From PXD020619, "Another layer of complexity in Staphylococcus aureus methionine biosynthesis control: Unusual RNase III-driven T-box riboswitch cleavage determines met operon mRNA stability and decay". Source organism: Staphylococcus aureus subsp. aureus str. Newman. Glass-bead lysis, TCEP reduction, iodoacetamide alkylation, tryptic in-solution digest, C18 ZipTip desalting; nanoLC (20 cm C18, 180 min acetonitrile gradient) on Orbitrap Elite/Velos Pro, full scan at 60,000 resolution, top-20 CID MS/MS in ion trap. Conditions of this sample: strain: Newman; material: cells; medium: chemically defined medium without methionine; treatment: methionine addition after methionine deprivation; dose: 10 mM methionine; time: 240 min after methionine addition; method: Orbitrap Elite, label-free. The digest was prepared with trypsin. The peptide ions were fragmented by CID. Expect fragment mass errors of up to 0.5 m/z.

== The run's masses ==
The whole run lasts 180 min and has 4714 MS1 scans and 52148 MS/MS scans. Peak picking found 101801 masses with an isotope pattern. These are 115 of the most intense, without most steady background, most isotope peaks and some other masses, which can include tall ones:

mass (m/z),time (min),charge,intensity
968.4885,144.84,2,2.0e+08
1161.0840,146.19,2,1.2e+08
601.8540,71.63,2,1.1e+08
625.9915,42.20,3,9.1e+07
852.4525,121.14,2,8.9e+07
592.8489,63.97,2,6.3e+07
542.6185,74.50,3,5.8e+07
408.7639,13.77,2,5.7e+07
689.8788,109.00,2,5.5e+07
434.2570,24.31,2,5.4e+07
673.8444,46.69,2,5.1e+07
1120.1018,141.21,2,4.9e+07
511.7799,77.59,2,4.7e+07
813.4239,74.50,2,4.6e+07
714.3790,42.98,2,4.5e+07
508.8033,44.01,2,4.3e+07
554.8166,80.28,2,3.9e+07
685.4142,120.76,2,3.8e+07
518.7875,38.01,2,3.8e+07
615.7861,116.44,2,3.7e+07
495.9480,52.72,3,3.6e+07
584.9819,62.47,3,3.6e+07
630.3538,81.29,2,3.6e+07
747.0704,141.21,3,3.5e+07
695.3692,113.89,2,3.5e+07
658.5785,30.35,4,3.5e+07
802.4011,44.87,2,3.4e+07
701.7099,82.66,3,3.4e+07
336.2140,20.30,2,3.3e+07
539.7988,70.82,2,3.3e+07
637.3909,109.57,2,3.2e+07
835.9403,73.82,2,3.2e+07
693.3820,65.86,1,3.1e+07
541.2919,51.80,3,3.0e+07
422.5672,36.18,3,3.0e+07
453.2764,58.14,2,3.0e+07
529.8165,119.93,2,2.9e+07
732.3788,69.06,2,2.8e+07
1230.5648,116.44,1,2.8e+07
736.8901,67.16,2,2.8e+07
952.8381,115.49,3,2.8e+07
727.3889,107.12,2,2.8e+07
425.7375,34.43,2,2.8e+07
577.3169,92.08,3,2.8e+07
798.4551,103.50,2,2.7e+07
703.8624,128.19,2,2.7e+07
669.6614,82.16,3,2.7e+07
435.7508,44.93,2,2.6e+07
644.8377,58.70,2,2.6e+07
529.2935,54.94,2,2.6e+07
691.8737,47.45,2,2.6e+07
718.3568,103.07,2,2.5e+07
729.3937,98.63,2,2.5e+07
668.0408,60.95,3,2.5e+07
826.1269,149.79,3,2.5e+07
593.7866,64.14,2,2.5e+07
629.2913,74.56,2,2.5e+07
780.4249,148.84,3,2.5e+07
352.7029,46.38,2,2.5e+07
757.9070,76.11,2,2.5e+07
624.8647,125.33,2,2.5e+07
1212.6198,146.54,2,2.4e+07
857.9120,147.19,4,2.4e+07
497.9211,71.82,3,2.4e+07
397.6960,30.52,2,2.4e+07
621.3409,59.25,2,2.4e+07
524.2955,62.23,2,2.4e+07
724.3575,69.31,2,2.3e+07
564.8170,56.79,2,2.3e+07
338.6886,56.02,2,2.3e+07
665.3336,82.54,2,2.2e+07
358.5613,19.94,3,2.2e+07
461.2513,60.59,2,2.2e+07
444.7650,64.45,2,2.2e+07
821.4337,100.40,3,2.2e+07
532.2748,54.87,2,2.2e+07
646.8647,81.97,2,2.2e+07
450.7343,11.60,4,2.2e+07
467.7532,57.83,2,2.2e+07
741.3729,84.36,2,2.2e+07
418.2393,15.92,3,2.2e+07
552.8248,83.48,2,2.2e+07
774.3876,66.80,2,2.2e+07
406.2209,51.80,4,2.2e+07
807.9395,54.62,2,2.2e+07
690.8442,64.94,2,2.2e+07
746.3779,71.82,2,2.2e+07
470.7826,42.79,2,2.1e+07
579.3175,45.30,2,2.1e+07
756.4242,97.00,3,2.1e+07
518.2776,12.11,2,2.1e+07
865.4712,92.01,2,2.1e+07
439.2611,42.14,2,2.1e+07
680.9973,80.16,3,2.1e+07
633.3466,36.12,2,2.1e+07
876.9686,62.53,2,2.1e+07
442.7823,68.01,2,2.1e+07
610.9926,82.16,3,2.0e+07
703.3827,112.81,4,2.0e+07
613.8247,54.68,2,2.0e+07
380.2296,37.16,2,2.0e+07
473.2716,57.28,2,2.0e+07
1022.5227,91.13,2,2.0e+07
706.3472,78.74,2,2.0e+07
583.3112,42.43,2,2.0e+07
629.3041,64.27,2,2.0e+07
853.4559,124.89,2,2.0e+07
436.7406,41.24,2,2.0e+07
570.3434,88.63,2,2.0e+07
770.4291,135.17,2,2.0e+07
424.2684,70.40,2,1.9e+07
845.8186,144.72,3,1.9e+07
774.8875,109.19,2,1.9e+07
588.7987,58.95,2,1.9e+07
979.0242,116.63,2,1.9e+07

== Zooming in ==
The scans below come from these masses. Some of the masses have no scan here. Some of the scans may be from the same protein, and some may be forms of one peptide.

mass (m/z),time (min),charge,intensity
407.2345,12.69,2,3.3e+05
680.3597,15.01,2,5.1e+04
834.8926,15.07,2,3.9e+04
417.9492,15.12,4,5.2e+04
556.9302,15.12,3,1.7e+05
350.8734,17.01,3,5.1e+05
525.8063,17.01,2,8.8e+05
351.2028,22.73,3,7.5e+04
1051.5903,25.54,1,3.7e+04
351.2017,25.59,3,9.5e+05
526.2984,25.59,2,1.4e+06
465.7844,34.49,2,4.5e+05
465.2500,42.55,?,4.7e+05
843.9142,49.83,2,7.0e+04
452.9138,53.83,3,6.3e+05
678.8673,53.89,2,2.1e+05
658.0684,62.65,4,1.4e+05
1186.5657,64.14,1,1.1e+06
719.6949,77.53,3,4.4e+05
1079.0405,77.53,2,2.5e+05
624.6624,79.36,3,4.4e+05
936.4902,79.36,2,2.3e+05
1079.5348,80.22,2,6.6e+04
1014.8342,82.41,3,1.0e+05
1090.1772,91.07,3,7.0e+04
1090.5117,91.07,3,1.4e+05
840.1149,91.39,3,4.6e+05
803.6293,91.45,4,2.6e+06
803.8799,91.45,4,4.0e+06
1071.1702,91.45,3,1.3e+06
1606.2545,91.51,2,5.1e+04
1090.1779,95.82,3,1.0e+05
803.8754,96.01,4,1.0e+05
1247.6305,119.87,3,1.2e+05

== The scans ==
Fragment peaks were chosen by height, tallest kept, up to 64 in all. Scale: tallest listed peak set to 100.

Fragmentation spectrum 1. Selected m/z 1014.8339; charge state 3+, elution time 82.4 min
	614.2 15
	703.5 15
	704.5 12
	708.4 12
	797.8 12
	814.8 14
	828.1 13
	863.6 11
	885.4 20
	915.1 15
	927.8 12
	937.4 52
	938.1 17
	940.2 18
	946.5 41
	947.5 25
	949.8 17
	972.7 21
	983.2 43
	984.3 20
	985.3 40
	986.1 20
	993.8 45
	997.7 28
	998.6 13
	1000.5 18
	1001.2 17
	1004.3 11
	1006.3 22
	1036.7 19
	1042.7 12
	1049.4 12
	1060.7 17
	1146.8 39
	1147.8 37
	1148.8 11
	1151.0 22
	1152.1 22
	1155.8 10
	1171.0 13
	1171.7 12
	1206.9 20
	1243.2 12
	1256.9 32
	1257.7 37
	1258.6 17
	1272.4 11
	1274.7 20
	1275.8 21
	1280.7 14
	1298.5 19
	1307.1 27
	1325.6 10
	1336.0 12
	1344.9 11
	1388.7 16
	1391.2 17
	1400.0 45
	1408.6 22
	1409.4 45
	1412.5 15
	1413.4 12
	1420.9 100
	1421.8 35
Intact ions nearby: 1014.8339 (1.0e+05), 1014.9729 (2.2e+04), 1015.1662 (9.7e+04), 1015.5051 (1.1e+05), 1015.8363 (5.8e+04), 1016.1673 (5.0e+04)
Proposed peptide: [Carbamidomethyl]-AVEQEENDAKKDQLLQSLNEGDVIDGK
Assignment confidence: about even
Could also be: AVE[Carbamidomethyl]QEENDAKKDQLLQSLNEGDVIDGK, less likely
The peaks do not settle the modification site.
Protein: a variant or close relative of Small ribosomal subunit protein bS1 (rpsA, Q99U14), if the peptide is right
Explained peaks, assuming the first: 703.5 (y7), 885.4 (b15(2+)), 946.5 (y9), 947.5 (y9 13C), 972.7 (b8), 1049.4 (b18(2+)), 1146.8 (y11), 1151.0 (y21(2+)), 1171.0 (b20(2+)), 1171.7 (b10), 1256.9 (b22(2+)), 1274.7 (y12), 1408.6 (y25(2+))

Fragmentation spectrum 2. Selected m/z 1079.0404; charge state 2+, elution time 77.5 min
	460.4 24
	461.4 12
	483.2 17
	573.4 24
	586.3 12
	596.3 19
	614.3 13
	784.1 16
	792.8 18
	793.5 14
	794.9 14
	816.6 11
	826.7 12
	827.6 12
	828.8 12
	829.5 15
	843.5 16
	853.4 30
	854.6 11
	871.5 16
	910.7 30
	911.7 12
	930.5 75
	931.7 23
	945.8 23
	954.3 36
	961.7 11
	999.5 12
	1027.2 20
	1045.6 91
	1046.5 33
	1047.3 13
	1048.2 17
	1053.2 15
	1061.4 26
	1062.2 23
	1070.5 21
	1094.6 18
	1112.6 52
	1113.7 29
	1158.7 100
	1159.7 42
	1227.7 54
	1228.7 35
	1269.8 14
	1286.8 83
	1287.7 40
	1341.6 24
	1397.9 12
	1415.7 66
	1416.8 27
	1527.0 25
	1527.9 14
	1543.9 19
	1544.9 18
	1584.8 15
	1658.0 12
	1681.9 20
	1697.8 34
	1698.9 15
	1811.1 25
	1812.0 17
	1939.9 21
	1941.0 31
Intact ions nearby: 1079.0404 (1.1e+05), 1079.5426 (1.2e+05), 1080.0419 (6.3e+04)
Proposed peptide: SYSYLQEKLDNNEIIEAK
Assignment confidence: almost certain
Protein: Small ribosomal subunit protein bS1 (rpsA, Q99U14)
Explained peaks: 460.4 (y4), 483.2 (b4-H2O), 573.4 (y5), 586.3 (a5), 596.3 (b5-H2O), 614.3 (b5), 816.6 (y7), 843.5 (a7), 853.4 (b7-H2O), 854.6 (b7-H2O 13C), 871.5 (b7), 910.7 (y15(2+)), 930.5 (y8), 931.7 (y8 13C), 954.3 (y16(2+)), 999.5 (b8), 1045.6 (y9), 1046.5 (y9 13C), 1094.6 (b9-H2O), 1112.6 (b9), 1113.7 (b9 13C), 1158.7 (y10), 1159.7 (y10 13C), 1227.7 (b10), 1228.7 (b10 13C), 1269.8 (y11-NH3), 1286.8 (y11), 1287.7 (y11 13C), 1341.6 (b11), 1397.9 (y12-H2O), 1415.7 (y12), 1416.8 (y12 13C), 1543.9 (y13), 1544.9 (y13 13C), 1584.8 (b13), 1697.8 (b14), 1698.9 (b14 13C), 1811.1 (b15), 1812.0 (b15 13C), 1939.9 (b16), 1941.0 (b16 13C)

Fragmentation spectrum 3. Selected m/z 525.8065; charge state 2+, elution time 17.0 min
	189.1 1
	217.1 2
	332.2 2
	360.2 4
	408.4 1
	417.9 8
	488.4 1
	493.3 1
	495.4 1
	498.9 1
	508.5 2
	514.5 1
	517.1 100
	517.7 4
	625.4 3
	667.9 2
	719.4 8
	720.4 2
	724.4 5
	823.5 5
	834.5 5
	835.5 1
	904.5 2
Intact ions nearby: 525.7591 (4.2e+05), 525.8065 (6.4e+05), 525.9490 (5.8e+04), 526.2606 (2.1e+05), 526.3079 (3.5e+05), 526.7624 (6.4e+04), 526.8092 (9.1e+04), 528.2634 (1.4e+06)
Proposed peptide: QVVVHINGGK
Assignment confidence: almost certain
Protein: Small ribosomal subunit protein bS1 (rpsA, Q99U14)
Explained peaks: 517.1 (p-H2O(2+)), 625.4 (y6), 724.4 (y7), 823.5 (y8)

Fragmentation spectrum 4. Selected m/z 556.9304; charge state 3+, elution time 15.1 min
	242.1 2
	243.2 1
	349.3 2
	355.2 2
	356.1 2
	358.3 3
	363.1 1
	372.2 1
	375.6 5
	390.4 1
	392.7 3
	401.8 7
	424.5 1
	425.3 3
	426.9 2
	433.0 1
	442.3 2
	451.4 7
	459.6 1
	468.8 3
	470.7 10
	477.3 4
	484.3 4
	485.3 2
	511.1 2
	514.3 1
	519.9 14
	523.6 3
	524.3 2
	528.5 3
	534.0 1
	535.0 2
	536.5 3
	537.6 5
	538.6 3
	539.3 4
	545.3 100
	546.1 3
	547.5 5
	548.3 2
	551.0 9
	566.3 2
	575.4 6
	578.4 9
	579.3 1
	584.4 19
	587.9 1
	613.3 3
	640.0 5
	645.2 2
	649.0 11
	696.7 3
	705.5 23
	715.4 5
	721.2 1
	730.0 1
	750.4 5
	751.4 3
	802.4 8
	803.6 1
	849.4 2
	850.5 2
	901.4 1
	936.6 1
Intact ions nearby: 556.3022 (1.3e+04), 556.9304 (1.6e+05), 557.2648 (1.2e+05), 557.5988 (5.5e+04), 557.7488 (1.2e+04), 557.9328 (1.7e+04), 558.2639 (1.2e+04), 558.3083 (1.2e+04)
Proposed peptide: QMLEEHVSHTNSTR
Assignment confidence: almost certain
Protein: Glutamate synthase, large subunit (gltB, A0A0H3KEH4)
Explained peaks: 358.3 (y6(2+)), 401.8 (y7(2+)), 451.4 (y8(2+)), 470.7 (y12(3+)), 477.3 (y4), 484.3 (b4-H2O), 519.9 (y9(2+)), 551.0 (p-H2O(3+)), 578.4 (y5), 579.3 (y5 13C), 584.4 (y10(2+)), 613.3 (b5-H2O), 649.0 (y11(2+)), 705.5 (y12(2+)), 715.4 (y6), 750.4 (b6-H2O), 802.4 (y7), 803.6 (y7 13C), 849.4 (b7-H2O)

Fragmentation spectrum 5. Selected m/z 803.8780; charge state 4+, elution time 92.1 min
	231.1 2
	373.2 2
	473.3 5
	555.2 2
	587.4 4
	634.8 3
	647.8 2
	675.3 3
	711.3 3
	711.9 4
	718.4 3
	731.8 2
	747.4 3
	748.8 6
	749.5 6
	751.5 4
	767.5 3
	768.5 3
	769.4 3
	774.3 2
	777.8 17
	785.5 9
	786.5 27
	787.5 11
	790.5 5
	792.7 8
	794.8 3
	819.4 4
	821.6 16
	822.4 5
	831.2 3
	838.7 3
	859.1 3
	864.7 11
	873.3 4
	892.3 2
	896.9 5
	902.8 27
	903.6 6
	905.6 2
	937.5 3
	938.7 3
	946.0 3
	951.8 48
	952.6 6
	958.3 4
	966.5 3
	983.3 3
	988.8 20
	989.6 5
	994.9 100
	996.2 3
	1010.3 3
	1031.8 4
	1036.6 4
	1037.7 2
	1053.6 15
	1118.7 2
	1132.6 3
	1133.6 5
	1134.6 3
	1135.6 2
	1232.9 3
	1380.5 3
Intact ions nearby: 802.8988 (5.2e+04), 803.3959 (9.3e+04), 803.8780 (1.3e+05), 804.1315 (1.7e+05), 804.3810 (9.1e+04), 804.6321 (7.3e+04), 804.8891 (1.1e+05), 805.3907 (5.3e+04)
Proposed peptide: TEEFNESMINDIKEGDKVTGEVQQVEDK isolated at M+1
Assignment confidence: less likely
Could also be: TEEFNESMINDIKEGDKVTGEVQ[Deamidated]QVEDK, less likely; TEEFNESMINDIKEGDKVTGEVQQ[Deamidated]VEDK, less likely; TEEFN[Deamidated]ESMINDIKEGDKVTGEVQQVEDK, less likely
Protein: Small ribosomal subunit protein bS1 (rpsA, Q99U14), if the peptide is right
Explained peaks, assuming the first: 231.1 (b2), 373.2 (y3-H2O), 786.5 (y21-H2O(3+)), 821.6 (y22(3+)), 831.2 (y15(2+)), 864.7 (y23(3+)), 902.8 (y24(3+)), 951.8 (y17(2+) or y25(3+)), 988.8 (y26-H2O(3+) or y26-NH3(3+)), 994.9 (y26(3+)), 1053.6 (a9), 1132.6 (y10)

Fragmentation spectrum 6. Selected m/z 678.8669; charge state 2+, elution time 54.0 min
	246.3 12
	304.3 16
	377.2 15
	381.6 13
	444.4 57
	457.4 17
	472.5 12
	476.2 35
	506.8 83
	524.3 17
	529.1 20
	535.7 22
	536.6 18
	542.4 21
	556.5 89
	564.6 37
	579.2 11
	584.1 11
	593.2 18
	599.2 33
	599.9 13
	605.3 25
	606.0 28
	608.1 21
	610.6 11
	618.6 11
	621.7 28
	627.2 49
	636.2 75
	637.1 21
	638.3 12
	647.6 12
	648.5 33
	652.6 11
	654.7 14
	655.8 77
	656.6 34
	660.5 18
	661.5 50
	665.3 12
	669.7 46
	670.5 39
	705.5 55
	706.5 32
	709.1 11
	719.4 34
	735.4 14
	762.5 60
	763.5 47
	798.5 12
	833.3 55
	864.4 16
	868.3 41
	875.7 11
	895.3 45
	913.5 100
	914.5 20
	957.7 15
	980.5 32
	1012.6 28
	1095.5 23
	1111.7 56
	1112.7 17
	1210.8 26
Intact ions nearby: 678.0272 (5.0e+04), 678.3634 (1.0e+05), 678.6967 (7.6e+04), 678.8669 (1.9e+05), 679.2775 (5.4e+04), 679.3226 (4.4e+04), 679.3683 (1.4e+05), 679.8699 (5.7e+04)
Proposed peptide: HFDRIEDVVVK
Assignment confidence: almost certain
Protein: Glutamate synthase, large subunit (gltB, A0A0H3KEH4)
Explained peaks: 246.3 (y2), 444.4 (y4), 457.4 (b7(2+)), 506.8 (b8(2+)), 542.4 (y5-NH3), 556.5 (b4), 606.0 (b10(2+)), 610.6 (y10(2+)), 798.5 (b6), 913.5 (b7), 914.5 (b7 13C), 957.7 (y8), 1012.6 (b8), 1111.7 (b9), 1112.7 (b9 13C), 1210.8 (b10)

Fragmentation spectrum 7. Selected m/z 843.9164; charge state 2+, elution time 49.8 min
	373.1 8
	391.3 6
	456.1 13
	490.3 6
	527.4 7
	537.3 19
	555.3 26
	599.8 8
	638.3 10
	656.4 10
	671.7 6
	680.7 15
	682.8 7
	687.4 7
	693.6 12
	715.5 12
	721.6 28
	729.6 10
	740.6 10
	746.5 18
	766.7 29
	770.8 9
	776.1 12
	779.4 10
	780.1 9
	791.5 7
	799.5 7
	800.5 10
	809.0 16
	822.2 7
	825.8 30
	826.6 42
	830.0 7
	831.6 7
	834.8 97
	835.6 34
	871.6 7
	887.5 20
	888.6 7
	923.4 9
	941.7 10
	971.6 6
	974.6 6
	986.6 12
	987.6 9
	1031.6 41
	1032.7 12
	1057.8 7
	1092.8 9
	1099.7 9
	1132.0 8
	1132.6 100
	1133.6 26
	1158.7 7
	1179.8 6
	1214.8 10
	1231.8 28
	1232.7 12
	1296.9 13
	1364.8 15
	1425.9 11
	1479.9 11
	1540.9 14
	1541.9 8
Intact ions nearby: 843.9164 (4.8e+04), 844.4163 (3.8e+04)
Proposed peptide: [Delta:H(2)C(2)]-EGDKVTGEVQQVEDK
Assignment confidence: more likely than not
Protein: Small ribosomal subunit protein bS1 (rpsA, Q99U14), if the peptide is right
Explained peaks: 391.3 (y3), 490.3 (y4), 527.4 (a5), 537.3 (b5-H2O), 555.3 (b5), 656.4 (b6), 680.7 (y12(2+)), 746.5 (y6), 766.7 (y14(2+)), 834.8 (p-H2O(2+)), 941.7 (b9), 974.6 (y8), 1031.6 (y9), 1032.7 (y9 13C), 1132.6 (y10), 1133.6 (y10 13C), 1179.8 (b11-H2O), 1214.8 (y11-NH3), 1231.8 (y11), 1232.7 (y11 13C), 1296.9 (b12), 1425.9 (b13), 1540.9 (b14), 1541.9 (b14 13C)

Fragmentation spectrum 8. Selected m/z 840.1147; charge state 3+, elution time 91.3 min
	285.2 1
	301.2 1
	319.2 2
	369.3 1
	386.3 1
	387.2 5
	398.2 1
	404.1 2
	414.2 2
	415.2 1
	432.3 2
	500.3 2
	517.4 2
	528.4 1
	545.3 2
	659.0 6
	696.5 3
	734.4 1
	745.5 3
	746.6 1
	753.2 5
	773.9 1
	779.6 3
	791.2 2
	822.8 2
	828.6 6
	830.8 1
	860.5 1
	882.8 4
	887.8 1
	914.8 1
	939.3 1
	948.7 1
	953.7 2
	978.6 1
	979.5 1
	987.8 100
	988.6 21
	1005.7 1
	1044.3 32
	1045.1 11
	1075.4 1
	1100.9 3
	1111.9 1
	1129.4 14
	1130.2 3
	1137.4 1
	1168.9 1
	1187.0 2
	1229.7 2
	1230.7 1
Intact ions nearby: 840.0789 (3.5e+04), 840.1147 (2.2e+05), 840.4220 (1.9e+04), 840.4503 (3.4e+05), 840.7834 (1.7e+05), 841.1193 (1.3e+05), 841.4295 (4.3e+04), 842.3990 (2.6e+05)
Proposed peptide: FNGIIPISQLSTHHIDSPSEVVK
Assignment confidence: almost certain
Protein: Small ribosomal subunit protein bS1 (rpsA, Q99U14)
Explained peaks: 319.2 (b3), 659.0 (y18(3+)), 745.5 (y7), 746.6 (y7 13C), 753.2 (y21(3+)), 882.8 (y16(2+)), 953.7 (b9-NH3), 987.8 (y18(2+)), 1044.3 (y19(2+)), 1100.9 (y20(2+)), 1129.4 (y21(2+))

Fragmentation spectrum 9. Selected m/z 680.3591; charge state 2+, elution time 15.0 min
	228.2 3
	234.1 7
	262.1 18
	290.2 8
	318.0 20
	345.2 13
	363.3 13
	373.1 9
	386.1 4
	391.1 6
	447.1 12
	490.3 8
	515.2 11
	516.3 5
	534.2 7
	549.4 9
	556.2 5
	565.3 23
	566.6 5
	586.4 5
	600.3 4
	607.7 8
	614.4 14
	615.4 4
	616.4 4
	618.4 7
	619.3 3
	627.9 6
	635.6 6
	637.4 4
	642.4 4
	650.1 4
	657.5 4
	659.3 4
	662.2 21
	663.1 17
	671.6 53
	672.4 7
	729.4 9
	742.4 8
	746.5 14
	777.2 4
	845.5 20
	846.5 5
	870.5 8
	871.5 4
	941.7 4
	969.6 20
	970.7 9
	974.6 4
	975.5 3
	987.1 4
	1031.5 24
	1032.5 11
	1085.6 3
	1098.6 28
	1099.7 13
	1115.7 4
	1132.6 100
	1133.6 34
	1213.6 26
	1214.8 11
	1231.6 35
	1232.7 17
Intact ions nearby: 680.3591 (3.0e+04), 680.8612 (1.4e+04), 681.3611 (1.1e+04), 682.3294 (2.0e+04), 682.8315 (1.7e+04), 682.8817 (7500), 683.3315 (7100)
Proposed peptide: KVTGEVQQVEDK
Assignment confidence: almost certain
Protein: Small ribosomal subunit protein bS1 (rpsA, Q99U14)
Explained peaks: 228.2 (b2), 262.1 (y2), 373.1 (y3-H2O), 386.1 (b4), 391.1 (y3), 490.3 (y4), 515.2 (b5), 586.4 (a6), 600.3 (y5-H2O), 614.4 (b6), 615.4 (b6 13C), 616.4 (y11(2+)), 618.4 (y5), 619.3 (y5 13C), 671.6 (p-H2O(2+)), 729.4 (y6-NH3), 742.4 (b7), 746.5 (y6), 845.5 (y7), 846.5 (y7 13C), 870.5 (b8), 871.5 (b8 13C), 941.7 (a9), 969.6 (b9), 970.7 (b9 13C), 974.6 (y8), 975.5 (y8 13C), 1031.5 (y9), 1032.5 (y9 13C), 1098.6 (b10), 1099.7 (b10 13C), 1132.6 (y10), 1133.6 (y10 13C), 1213.6 (b11), 1214.8 (b11 13C), 1231.6 (y11), 1232.7 (y11 13C)

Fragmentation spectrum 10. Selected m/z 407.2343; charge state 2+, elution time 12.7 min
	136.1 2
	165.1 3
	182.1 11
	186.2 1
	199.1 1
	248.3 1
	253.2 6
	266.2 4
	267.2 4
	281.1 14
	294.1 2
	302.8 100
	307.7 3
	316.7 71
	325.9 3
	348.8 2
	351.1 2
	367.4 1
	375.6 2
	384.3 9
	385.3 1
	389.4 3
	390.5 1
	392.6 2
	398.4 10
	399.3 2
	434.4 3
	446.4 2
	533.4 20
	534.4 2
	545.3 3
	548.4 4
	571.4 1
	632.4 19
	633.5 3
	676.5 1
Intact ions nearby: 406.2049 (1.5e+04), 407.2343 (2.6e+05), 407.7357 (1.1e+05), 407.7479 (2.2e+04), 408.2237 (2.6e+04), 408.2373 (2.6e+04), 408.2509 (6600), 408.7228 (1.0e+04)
Proposed peptide: HKPAVVY
Assignment confidence: more likely than not
Protein: Glutamate synthase, large subunit (gltB, A0A0H3KEH4), if the peptide is right
Explained peaks: 165.1 (y1-NH3), 182.1 (y1), 266.2 (b2), 281.1 (y2), 316.7 (b6(2+)), 398.4 (p-H2O(2+)), 434.4 (b4), 533.4 (b5), 534.4 (b5 13C), 548.4 (y5), 632.4 (b6), 633.5 (b6 13C)

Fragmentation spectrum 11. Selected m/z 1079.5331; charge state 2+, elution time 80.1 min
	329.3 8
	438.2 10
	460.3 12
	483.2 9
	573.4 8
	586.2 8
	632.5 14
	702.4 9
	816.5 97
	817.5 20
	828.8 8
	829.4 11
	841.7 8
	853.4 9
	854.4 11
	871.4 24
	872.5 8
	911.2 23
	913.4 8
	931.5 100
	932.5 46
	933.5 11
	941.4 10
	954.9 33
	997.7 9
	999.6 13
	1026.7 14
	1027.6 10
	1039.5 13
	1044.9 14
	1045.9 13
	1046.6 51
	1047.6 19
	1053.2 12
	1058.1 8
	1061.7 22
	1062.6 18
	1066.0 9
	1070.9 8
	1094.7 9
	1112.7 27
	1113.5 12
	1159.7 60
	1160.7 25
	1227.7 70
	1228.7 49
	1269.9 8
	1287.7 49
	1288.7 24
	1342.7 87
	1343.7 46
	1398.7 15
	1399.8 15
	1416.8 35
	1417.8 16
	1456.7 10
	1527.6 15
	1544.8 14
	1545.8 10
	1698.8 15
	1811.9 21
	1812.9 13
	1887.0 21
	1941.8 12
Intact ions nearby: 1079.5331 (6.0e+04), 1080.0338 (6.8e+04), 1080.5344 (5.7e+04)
Against scan 2, the neutral mass is about 0.99 Da heavier. The peaks in common include scan 2's b7, b8, b9, b10, y4, y5 and y7.
Proposed peptide: SYSYLQEKLDN[Deamidated]NEIIEAK
Assignment confidence: highly likely
Could also be: SYSYLQEKLDNN[Deamidated]EIIEAK, less likely
The peaks do not settle the modification site.
Protein: Small ribosomal subunit protein bS1 (rpsA, Q99U14)
Explained peaks, assuming the first: 329.3 (y3-H2O), 460.3 (y4), 483.2 (b4-H2O), 573.4 (y5), 702.4 (y6), 816.5 (y7), 817.5 (y7 13C), 829.4 (y14(2+)), 853.4 (b7-H2O), 854.4 (b7-NH3), 871.4 (b7), 872.5 (b7 13C), 911.2 (y15(2+)), 913.4 (y8-H2O), 931.5 (y8), 932.5 (y8 13C), 954.9 (y16(2+)), 999.6 (b8), 1046.6 (y9), 1047.6 (y9 13C), 1094.7 (b9-H2O), 1112.7 (b9), 1113.5 (b9 13C), 1159.7 (y10), 1160.7 (y10 13C), 1227.7 (b10), 1228.7 (b10 13C), 1287.7 (y11), 1288.7 (y11 13C), 1342.7 (b11), 1343.7 (b11 13C), 1398.7 (y12-H2O), 1399.8 (y12-NH3), 1416.8 (y12), 1417.8 (y12 13C), 1456.7 (b12), 1544.8 (y13), 1545.8 (y13 13C), 1698.8 (b14), 1811.9 (b15), 1812.9 (b15 13C)

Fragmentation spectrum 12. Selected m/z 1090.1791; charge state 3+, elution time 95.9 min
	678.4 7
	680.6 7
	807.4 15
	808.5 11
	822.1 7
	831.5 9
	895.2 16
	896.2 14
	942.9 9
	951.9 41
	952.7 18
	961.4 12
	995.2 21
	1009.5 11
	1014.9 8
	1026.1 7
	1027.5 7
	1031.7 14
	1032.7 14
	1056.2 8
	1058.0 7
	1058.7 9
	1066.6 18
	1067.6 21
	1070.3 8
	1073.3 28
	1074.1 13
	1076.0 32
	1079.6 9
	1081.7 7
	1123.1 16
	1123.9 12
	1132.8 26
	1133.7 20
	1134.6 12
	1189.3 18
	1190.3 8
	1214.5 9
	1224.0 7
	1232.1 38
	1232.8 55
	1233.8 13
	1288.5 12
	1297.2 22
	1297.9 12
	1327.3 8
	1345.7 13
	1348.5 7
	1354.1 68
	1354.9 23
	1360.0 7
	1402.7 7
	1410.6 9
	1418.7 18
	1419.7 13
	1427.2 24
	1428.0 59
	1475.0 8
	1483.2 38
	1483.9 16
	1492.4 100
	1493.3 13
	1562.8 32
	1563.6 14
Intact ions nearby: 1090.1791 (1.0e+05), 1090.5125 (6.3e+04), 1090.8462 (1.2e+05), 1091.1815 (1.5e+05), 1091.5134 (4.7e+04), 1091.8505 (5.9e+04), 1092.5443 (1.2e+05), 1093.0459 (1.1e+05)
Proposed peptide: [Carbamidomethyl]-TEEFNESMINDIKEGDKVTGEVQQVEDK
Assignment confidence: less likely
Protein: Small ribosomal subunit protein bS1 (rpsA, Q99U14), if the peptide is right
Explained peaks: 678.4 (b5), 680.6 (y12(2+)), 807.4 (b6), 822.1 (y15-H2O(2+)), 895.2 (y16(2+)), 951.9 (y17(2+) or y25(3+)), 1009.5 (y18(2+)), 1031.7 (y9), 1132.8 (y10), 1133.7 (y10 13C), 1232.1 (y22(2+)), 1360.0 (y12), 1427.2 (y25(2+)), 1475.0 (y13)

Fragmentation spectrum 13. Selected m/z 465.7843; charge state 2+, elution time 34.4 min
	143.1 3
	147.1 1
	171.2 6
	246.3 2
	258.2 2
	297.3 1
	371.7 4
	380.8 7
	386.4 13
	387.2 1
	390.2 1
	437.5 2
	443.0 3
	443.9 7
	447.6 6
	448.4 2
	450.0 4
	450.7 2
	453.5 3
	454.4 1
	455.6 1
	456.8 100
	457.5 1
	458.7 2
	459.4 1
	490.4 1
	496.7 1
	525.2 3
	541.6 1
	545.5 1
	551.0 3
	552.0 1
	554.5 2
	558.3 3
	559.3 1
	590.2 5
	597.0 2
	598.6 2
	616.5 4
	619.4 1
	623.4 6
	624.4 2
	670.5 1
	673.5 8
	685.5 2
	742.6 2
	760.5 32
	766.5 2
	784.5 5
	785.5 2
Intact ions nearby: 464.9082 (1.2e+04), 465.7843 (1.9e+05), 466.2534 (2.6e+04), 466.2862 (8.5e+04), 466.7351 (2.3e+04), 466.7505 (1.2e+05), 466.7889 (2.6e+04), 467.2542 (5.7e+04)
Proposed peptide: GLSGGTVIVK
Assignment confidence: almost certain
Protein: Glutamate synthase, large subunit (gltB, A0A0H3KEH4)
Explained peaks: 143.1 (a2), 171.2 (b2), 258.2 (b3), 380.8 (y8(2+)), 456.8 (p-H2O(2+)), 554.5 (b7-H2O), 616.5 (y6), 673.5 (y7), 760.5 (y8), 784.5 (b9), 785.5 (b9 13C)

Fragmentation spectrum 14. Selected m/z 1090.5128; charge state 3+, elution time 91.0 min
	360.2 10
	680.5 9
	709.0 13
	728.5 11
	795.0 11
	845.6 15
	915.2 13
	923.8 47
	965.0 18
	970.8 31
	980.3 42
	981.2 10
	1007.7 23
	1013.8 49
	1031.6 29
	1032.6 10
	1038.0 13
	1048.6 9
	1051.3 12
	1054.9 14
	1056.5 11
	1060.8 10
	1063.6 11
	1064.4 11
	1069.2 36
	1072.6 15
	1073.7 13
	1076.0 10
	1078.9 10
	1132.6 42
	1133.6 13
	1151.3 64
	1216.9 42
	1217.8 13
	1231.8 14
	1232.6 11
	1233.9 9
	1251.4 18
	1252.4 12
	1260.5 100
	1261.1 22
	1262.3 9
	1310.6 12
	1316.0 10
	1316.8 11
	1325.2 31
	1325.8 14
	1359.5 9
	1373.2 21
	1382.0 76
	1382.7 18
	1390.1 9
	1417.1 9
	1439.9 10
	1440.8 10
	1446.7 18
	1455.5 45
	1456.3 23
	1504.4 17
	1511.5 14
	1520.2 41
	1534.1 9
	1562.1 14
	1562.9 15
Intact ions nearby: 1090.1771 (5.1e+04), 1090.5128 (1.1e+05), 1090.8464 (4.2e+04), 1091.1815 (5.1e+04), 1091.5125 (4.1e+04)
Proposed peptide: TEEFNESMINDIKEGDK[Carboxymethyl]VTGEVQQVEDK
Assignment confidence: less likely
Could also be: TEEFNESMINDIK[Carboxymethyl]EGDKVTGEVQQVEDK, less likely
The peaks do not settle the modification site.
Protein: Small ribosomal subunit protein bS1 (rpsA, Q99U14), if the peptide is right
Explained peaks, assuming the first: 360.2 (b3), 680.5 (b17(3+)), 845.6 (y7), 923.8 (y16(2+)), 970.8 (y25(3+)), 980.3 (y17(2+)), 1013.8 (y26(3+)), 1031.6 (y9), 1032.6 (y9 13C), 1038.0 (y18(2+)), 1064.4 (b9-NH3), 1069.2 (b18(2+)), 1132.6 (y10), 1133.6 (y10 13C), 1151.3 (y20(2+)), 1216.9 (y21(2+)), 1231.8 (y11), 1232.6 (y11 13C), 1260.5 (y22(2+)), 1310.6 (b11), 1325.2 (y23(2+)), 1382.0 (y24(2+) or b24-H2O(2+)), 1455.5 (y25(2+)), 1520.2 (y26(2+)), 1562.1 (b27(2+))

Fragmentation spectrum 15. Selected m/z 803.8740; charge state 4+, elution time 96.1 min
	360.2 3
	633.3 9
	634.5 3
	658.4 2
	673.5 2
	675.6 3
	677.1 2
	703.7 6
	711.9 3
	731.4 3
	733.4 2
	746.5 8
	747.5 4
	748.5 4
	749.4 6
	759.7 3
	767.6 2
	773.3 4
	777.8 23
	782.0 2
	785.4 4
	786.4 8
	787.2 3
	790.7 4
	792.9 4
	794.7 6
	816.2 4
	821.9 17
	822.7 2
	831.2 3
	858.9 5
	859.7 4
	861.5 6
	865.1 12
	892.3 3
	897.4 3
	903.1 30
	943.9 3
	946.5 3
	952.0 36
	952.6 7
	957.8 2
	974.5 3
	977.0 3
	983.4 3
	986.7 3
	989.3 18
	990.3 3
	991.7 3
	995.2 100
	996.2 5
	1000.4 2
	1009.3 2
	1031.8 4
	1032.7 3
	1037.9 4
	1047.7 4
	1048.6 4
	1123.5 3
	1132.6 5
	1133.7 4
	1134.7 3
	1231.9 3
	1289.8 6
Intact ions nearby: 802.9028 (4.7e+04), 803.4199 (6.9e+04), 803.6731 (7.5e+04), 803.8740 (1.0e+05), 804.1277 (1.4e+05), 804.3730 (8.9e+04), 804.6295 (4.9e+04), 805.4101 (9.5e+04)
Proposed peptide: TEEFN[Deamidated]ESMINDIKEGDKVTGEVQQVEDK
Assignment confidence: less likely
Could also be: TEEFNESMIN[Deamidated]DIKEGDKVTGEVQQVEDK, less likely; TEEFNESMINDIKEGDKVTGEVQ[Deamidated]QVEDK, less likely; TEEFNESMINDIKEGDKVTGEVQQ[Deamidated]VEDK, less likely
The peaks do not settle the modification site.
Protein: Small ribosomal subunit protein bS1 (rpsA, Q99U14), if the peptide is right
Explained peaks, assuming the first: 360.2 (b3), 746.5 (y6), 747.5 (y6 13C), 821.9 (y22(3+) or y15-H2O(2+)), 831.2 (y15(2+)), 903.1 (y24(3+)), 952.0 (y17(2+) or y25(3+)), 974.5 (y8), 989.3 (y26-H2O(3+) or y26-NH3(3+)), 991.7 (b17(2+)), 995.2 (y26(3+)), 1009.3 (y18(2+)), 1132.6 (y10), 1133.7 (y10 13C)

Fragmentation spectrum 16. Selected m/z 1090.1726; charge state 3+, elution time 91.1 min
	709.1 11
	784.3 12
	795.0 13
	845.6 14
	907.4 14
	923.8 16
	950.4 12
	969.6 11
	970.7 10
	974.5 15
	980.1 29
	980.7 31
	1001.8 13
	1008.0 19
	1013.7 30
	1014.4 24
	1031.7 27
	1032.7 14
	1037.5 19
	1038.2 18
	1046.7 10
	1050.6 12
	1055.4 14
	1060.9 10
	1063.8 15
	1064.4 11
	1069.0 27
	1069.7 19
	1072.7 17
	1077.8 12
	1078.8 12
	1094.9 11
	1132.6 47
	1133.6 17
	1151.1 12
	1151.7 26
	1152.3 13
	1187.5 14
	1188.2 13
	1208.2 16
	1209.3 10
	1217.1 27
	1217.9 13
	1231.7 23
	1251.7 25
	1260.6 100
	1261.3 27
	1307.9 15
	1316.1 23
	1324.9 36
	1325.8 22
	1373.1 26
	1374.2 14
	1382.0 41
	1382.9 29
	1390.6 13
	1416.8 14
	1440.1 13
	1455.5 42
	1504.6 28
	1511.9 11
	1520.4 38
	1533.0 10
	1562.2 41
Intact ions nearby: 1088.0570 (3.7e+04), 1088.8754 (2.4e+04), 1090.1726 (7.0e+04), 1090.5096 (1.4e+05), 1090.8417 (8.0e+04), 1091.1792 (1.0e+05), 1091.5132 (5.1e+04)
Relative to scan 9, this peptide measures about 1908.79 Da heavier. Shared peaks include scan 9's y7, y8, y9, y10 and y11.
Proposed peptide: TEEFNESMINDIKEGDK[Carbamidomethyl]VTGEVQQVEDK
Assignment confidence: more likely than not
Could also be: TEEFNESMINDIKEGD[Carbamidomethyl]KVTGEVQQVEDK, less likely; TEEFNESMINDIK[Carbamidomethyl]EGDKVTGEVQQVEDK, less likely
The peaks do not settle the modification site.
Protein: Small ribosomal subunit protein bS1 (rpsA, Q99U14)
Explained peaks, assuming the first: 709.1 (y12(2+)), 795.0 (y14(2+)), 845.6 (y7), 923.8 (y16(2+)), 950.4 (b8-H2O), 974.5 (y8), 980.1 (y17(2+)), 1013.7 (y26(3+)), 1031.7 (y9), 1032.7 (y9 13C), 1037.5 (y18(2+)), 1094.9 (y19(2+)), 1132.6 (y10), 1133.6 (y10 13C), 1151.1 (y20(2+)), 1231.7 (y11), 1260.6 (y22(2+)), 1324.9 (y23(2+)), 1382.0 (y24(2+)), 1390.6 (b24(2+)), 1416.8 (y12), 1440.1 (b25(2+)), 1455.5 (y25(2+)), 1504.6 (b26(2+)), 1562.2 (b27(2+))

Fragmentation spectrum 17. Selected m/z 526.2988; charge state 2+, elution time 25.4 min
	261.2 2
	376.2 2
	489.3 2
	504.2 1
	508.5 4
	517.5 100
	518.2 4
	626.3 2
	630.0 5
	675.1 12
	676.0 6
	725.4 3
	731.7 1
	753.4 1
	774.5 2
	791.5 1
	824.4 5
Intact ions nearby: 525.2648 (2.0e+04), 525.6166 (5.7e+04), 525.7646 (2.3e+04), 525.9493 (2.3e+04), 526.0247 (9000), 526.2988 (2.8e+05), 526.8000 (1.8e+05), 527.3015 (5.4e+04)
Proposed peptide: QVVVHIN[Deamidated]GGK
Assignment confidence: almost certain
Protein: Small ribosomal subunit protein bS1 (rpsA, Q99U14)
Explained peaks: 261.2 (y3), 376.2 (y4), 517.5 (p-H2O(2+)), 626.3 (y6), 725.4 (y7), 791.5 (b7), 824.4 (y8)

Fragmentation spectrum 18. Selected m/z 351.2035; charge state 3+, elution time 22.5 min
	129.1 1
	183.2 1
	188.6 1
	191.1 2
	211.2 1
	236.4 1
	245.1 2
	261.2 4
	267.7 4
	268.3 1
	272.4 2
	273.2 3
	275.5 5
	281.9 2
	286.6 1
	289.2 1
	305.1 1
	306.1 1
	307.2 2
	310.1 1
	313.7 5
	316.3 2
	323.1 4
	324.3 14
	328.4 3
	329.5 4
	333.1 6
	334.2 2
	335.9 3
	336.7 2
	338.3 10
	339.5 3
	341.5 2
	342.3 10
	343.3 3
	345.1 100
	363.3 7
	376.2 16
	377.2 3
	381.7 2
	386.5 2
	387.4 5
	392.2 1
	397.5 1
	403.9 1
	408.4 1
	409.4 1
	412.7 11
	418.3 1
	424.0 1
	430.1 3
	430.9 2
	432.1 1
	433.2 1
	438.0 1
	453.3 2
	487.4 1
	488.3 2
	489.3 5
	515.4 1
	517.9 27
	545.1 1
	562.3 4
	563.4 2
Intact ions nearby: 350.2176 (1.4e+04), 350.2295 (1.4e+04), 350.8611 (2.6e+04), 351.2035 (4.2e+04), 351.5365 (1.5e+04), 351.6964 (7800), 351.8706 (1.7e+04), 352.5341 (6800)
Proposed peptide: QVVVHIN[Deamidated]GGK
Assignment confidence: highly likely
Protein: Small ribosomal subunit protein bS1 (rpsA, Q99U14)
Explained peaks: 245.1 (y5(2+)), 261.2 (y3), 313.7 (y6(2+)), 345.1 (p-H2O(3+)), 363.3 (y7(2+)), 376.2 (y4), 377.2 (y4 13C), 412.7 (y8(2+)), 489.3 (y5)

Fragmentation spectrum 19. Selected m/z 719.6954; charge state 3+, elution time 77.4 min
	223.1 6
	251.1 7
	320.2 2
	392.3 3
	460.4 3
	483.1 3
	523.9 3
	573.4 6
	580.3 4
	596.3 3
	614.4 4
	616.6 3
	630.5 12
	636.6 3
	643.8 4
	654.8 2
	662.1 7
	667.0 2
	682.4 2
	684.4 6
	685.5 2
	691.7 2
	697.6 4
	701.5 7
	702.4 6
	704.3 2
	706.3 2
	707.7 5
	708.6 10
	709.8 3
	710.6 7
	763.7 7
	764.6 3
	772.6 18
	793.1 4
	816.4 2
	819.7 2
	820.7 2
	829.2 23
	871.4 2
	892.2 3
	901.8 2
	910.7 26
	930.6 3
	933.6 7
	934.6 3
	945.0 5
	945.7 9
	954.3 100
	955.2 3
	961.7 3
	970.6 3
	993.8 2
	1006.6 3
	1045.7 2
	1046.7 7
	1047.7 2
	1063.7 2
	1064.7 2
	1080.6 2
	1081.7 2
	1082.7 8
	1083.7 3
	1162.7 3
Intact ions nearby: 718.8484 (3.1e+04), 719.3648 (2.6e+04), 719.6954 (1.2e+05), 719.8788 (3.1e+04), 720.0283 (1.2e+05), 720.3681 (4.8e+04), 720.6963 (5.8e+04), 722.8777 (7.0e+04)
Same neutral mass as scan 2, at another charge and at about the same time. The peaks in common include scan 2's b7, y4, y5, y7, y8, y15(2+) and y16(2+).
Proposed peptide: SYSYLQEKLDNNEIIEAK
Assignment confidence: almost certain
Protein: Small ribosomal subunit protein bS1 (rpsA, Q99U14)
Explained peaks: 223.1 (a2), 251.1 (b2), 320.2 (b3-H2O), 460.4 (y4), 483.1 (b4-H2O), 573.4 (y5), 596.3 (b5-H2O), 630.5 (y16-H2O(3+)), 643.8 (y11(2+)), 684.4 (y6-H2O), 685.5 (y6-H2O 13C), 708.6 (y12(2+)), 772.6 (y13(2+)), 816.4 (y7), 829.2 (y14(2+)), 871.4 (b7), 910.7 (y15(2+)), 930.6 (y8), 954.3 (y16(2+)), 970.6 (b16(2+))

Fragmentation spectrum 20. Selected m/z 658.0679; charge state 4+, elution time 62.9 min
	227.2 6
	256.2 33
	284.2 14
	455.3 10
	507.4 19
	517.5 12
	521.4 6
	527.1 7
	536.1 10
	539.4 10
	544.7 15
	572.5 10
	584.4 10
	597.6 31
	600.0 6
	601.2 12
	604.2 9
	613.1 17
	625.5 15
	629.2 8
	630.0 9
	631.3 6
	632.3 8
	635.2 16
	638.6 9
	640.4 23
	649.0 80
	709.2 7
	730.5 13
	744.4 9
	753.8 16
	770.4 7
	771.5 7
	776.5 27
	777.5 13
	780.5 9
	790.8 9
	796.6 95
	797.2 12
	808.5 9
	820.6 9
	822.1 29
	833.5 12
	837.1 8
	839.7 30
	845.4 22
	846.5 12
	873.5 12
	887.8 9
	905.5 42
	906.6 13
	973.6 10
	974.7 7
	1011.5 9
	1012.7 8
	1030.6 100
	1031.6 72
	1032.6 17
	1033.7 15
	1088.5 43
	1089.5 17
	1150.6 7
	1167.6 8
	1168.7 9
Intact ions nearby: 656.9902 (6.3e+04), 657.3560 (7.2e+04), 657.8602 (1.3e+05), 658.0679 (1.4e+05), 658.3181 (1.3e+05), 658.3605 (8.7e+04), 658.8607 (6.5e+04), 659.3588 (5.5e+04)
Proposed peptide: none found

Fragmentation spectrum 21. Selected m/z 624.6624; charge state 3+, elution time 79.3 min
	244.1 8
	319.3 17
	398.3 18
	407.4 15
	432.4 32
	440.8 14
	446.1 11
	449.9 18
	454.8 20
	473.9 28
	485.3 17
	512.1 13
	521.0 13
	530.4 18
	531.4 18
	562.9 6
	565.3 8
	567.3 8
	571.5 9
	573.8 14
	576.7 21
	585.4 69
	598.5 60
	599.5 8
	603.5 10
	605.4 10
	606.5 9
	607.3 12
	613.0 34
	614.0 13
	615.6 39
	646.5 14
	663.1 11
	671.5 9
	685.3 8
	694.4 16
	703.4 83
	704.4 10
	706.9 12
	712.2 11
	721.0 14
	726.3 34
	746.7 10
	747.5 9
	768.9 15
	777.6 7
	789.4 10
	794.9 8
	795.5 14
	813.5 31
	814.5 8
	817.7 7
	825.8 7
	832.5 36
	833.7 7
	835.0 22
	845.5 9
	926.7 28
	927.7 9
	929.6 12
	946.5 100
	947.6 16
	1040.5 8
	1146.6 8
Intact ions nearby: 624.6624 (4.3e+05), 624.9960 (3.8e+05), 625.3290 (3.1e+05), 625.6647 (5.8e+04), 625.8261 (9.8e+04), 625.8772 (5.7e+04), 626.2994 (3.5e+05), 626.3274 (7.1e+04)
Proposed peptide: KDQLLQSLNEGDVIDGK
Assignment confidence: almost certain
Protein: a variant or close relative of Small ribosomal subunit protein bS1 (rpsA, Q99U14)
Explained peaks: 244.1 (b2), 319.3 (y3), 407.4 (b7(2+)), 432.4 (y4), 454.8 (b8-H2O(2+)), 473.9 (y9(2+)), 485.3 (b4), 512.1 (b9-H2O(2+)), 521.0 (b9(2+)), 530.4 (y10(2+)), 531.4 (y5), 573.8 (y11(2+)), 585.4 (b10(2+)), 598.5 (b5), 599.5 (b5 13C), 646.5 (y6), 671.5 (b12(2+)), 694.4 (y13(2+)), 703.4 (y7), 704.4 (y7 13C), 712.2 (b13-H2O(2+)), 721.0 (b13(2+)), 777.6 (b14(2+)), 795.5 (b7-H2O), 813.5 (b7), 832.5 (y8), 833.7 (y8 13C), 835.0 (b15(2+)), 926.7 (b8), 927.7 (b8 13C), 946.5 (y9), 947.6 (y9 13C), 1146.6 (y11)

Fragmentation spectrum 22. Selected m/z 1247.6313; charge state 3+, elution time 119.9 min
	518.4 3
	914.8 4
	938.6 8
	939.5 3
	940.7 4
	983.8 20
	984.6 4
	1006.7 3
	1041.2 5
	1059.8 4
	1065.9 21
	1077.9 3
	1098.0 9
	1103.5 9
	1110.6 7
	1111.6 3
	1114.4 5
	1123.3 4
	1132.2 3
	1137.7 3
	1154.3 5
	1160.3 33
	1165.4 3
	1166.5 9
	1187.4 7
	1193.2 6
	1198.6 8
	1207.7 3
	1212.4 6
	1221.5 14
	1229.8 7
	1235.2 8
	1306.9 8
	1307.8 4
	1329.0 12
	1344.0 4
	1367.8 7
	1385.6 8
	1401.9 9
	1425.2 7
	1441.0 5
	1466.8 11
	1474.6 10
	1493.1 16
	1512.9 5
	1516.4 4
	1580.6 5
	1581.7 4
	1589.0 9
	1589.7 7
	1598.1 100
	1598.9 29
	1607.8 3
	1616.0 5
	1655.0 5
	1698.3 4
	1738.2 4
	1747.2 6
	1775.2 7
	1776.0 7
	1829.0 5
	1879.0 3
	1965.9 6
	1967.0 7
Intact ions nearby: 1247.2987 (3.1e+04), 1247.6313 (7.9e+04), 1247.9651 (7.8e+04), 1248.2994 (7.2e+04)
Proposed peptide: FN[Deamidated]GIIPISQLSTHHIDSPSEVVKEGDEVEAYVTK isolated at M+1
Assignment confidence: about even
Could also be: FNGIIPISQ[Deamidated]LSTHHIDSPSEVVKEGDEVEAYVTK isolated at M+1, about even
Protein: Small ribosomal subunit protein bS1 (rpsA, Q99U14)
Explained peaks, assuming the first: 938.6 (y8), 939.5 (y8 13C), 983.8 (y18(2+)), 1041.2 (y19(2+)), 1065.9 (y29(3+)), 1098.0 (y20(2+)), 1103.5 (y30(3+)), 1110.6 (y10), 1111.6 (y10 13C), 1137.7 (b21(2+)), 1160.3 (y32(3+)), 1166.5 (y21(2+)), 1187.4 (b22(2+)), 1198.6 (y33(3+)), 1221.5 (y11-H2O), 1306.9 (b24-H2O(2+)), 1329.0 (y24(2+)), 1367.8 (y12), 1385.6 (y25(2+)), 1401.9 (b26(2+)), 1466.8 (y13), 1493.1 (y27(2+)), 1580.6 (b29(2+)), 1589.0 (y29-H2O(2+)), 1598.1 (y29(2+)), 1616.0 (b30(2+)), 1775.2 (b16), 1776.0 (b16 13C), 1879.0 (y17), 1965.9 (y18), 1967.0 (y18 13C)

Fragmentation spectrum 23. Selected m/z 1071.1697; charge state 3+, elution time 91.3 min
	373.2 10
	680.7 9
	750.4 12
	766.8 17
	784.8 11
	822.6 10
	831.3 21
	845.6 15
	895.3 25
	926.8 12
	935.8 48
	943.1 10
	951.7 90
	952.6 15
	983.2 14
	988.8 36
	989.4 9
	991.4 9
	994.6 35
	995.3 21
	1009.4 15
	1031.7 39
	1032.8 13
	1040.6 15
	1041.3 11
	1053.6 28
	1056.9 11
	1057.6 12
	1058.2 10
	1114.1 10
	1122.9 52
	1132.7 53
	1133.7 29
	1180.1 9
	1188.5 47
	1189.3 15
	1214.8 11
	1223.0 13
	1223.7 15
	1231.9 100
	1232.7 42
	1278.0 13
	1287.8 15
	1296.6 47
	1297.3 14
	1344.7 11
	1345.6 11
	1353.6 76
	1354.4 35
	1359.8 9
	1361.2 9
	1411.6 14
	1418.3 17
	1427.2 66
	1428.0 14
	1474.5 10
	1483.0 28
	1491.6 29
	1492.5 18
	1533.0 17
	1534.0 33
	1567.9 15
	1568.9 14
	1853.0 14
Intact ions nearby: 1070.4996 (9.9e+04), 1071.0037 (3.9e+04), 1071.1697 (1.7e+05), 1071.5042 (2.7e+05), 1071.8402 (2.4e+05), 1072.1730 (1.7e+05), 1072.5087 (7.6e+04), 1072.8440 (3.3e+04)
Against scan 9, the neutral mass is about 1851.78 Da heavier. Shared peaks include scan 9's y7, y9 and y10.
Proposed peptide: TEEFNESMINDIKEGDKVTGEVQQVEDK
Assignment confidence: almost certain
Protein: Small ribosomal subunit protein bS1 (rpsA, Q99U14)
Explained peaks: 680.7 (y12(2+)), 750.4 (b6), 766.8 (y14(2+)), 831.3 (y15(2+)), 845.6 (y7), 895.3 (y16(2+)), 951.7 (y17(2+) or y25(3+)), 991.4 (b17(2+)), 994.6 (y26(3+)), 1009.4 (y18(2+)), 1031.7 (y9), 1032.8 (y9 13C), 1040.6 (b18(2+)), 1053.6 (a9), 1122.9 (y20(2+)), 1132.7 (y10), 1133.7 (y10 13C), 1188.5 (y21(2+)), 1231.9 (y22(2+) or y11), 1296.6 (y23(2+)), 1353.6 (y24(2+)), 1359.8 (y12), 1411.6 (b25(2+)), 1491.6 (y26(2+)), 1853.0 (b16)

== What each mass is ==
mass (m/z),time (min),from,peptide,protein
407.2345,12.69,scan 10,HKPAVVY (uncertain),"gltB, if the peptide is right"
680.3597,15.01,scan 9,KVTGEVQQVEDK,rpsA
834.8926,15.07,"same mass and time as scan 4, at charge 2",QMLEEHVSHTNSTR,gltB
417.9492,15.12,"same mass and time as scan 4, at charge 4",QMLEEHVSHTNSTR,gltB
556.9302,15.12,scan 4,QMLEEHVSHTNSTR,gltB
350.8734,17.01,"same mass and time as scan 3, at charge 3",QVVVHINGGK,rpsA
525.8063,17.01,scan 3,QVVVHINGGK,rpsA
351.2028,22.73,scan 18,QVVVHIN[Deamidated]GGK,rpsA
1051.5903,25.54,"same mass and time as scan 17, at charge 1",QVVVHIN[Deamidated]GGK,rpsA
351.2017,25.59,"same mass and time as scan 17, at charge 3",QVVVHIN[Deamidated]GGK,rpsA
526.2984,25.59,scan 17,QVVVHIN[Deamidated]GGK,rpsA
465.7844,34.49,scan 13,GLSGGTVIVK,gltB
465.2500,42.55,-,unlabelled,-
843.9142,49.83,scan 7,[Delta:H(2)C(2)]-EGDKVTGEVQQVEDK (uncertain),"rpsA, if the peptide is right"
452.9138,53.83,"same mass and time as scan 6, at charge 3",HFDRIEDVVVK,gltB
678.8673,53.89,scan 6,HFDRIEDVVVK,gltB
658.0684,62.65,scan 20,unlabelled,-
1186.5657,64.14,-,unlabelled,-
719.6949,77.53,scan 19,SYSYLQEKLDNNEIIEAK,rpsA
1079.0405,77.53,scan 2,SYSYLQEKLDNNEIIEAK,rpsA
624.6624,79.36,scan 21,KDQLLQSLNEGDVIDGK,a variant or close relative of rpsA
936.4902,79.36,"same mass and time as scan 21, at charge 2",KDQLLQSLNEGDVIDGK,a variant or close relative of rpsA
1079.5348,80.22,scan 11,SYSYLQEKLDN[Deamidated]NEIIEAK (site uncertain),rpsA
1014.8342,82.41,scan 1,[Carbamidomethyl]-AVEQEENDAKKDQLLQSLNEGDVIDGK (uncertain),"a variant or close relative of rpsA, if the peptide is right"
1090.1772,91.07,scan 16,TEEFNESMINDIKEGDK[Carbamidomethyl]VTGEVQQVEDK (site uncertain),rpsA
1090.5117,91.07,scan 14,TEEFNESMINDIKEGDK[Carboxymethyl]VTGEVQQVEDK (only a guess),"rpsA, if the peptide is right"
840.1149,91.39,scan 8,FNGIIPISQLSTHHIDSPSEVVK,rpsA
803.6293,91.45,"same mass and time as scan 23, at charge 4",TEEFNESMINDIKEGDKVTGEVQQVEDK,rpsA
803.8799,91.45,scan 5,TEEFNESMINDIKEGDKVTGEVQQVEDK isolated at M+1 (only a guess),"rpsA, if the peptide is right"
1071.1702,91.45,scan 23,TEEFNESMINDIKEGDKVTGEVQQVEDK,rpsA
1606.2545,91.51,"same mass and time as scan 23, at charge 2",TEEFNESMINDIKEGDKVTGEVQQVEDK,rpsA
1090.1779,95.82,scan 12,[Carbamidomethyl]-TEEFNESMINDIKEGDKVTGEVQQVEDK (only a guess),"rpsA, if the peptide is right"
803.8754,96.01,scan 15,TEEFN[Deamidated]ESMINDIKEGDKVTGEVQQVEDK (only a guess),"rpsA, if the peptide is right"
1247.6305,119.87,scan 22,FN[Deamidated]GIIPISQLSTHHIDSPSEVVKEGDEVEAYVTK isolated at M+1 (uncertain),rpsA

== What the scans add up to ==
- Scans 2, 3, 8, 9, 11, 16, 17, 18, 19, 21, 22 and 23: 7 peptides of Small ribosomal subunit protein bS1 (rpsA, Q99U14) or of its close relatives. Scans 1, 5, 7, 12, 14 and 15 may belong here too.
- Scans 4, 6 and 13: 3 peptides of Glutamate synthase, large subunit (gltB, A0A0H3KEH4). These scans cover residues 1296-1305, 1421-1434 and 1441-1451 of its 1499 residues. Scan 10 may belong here too.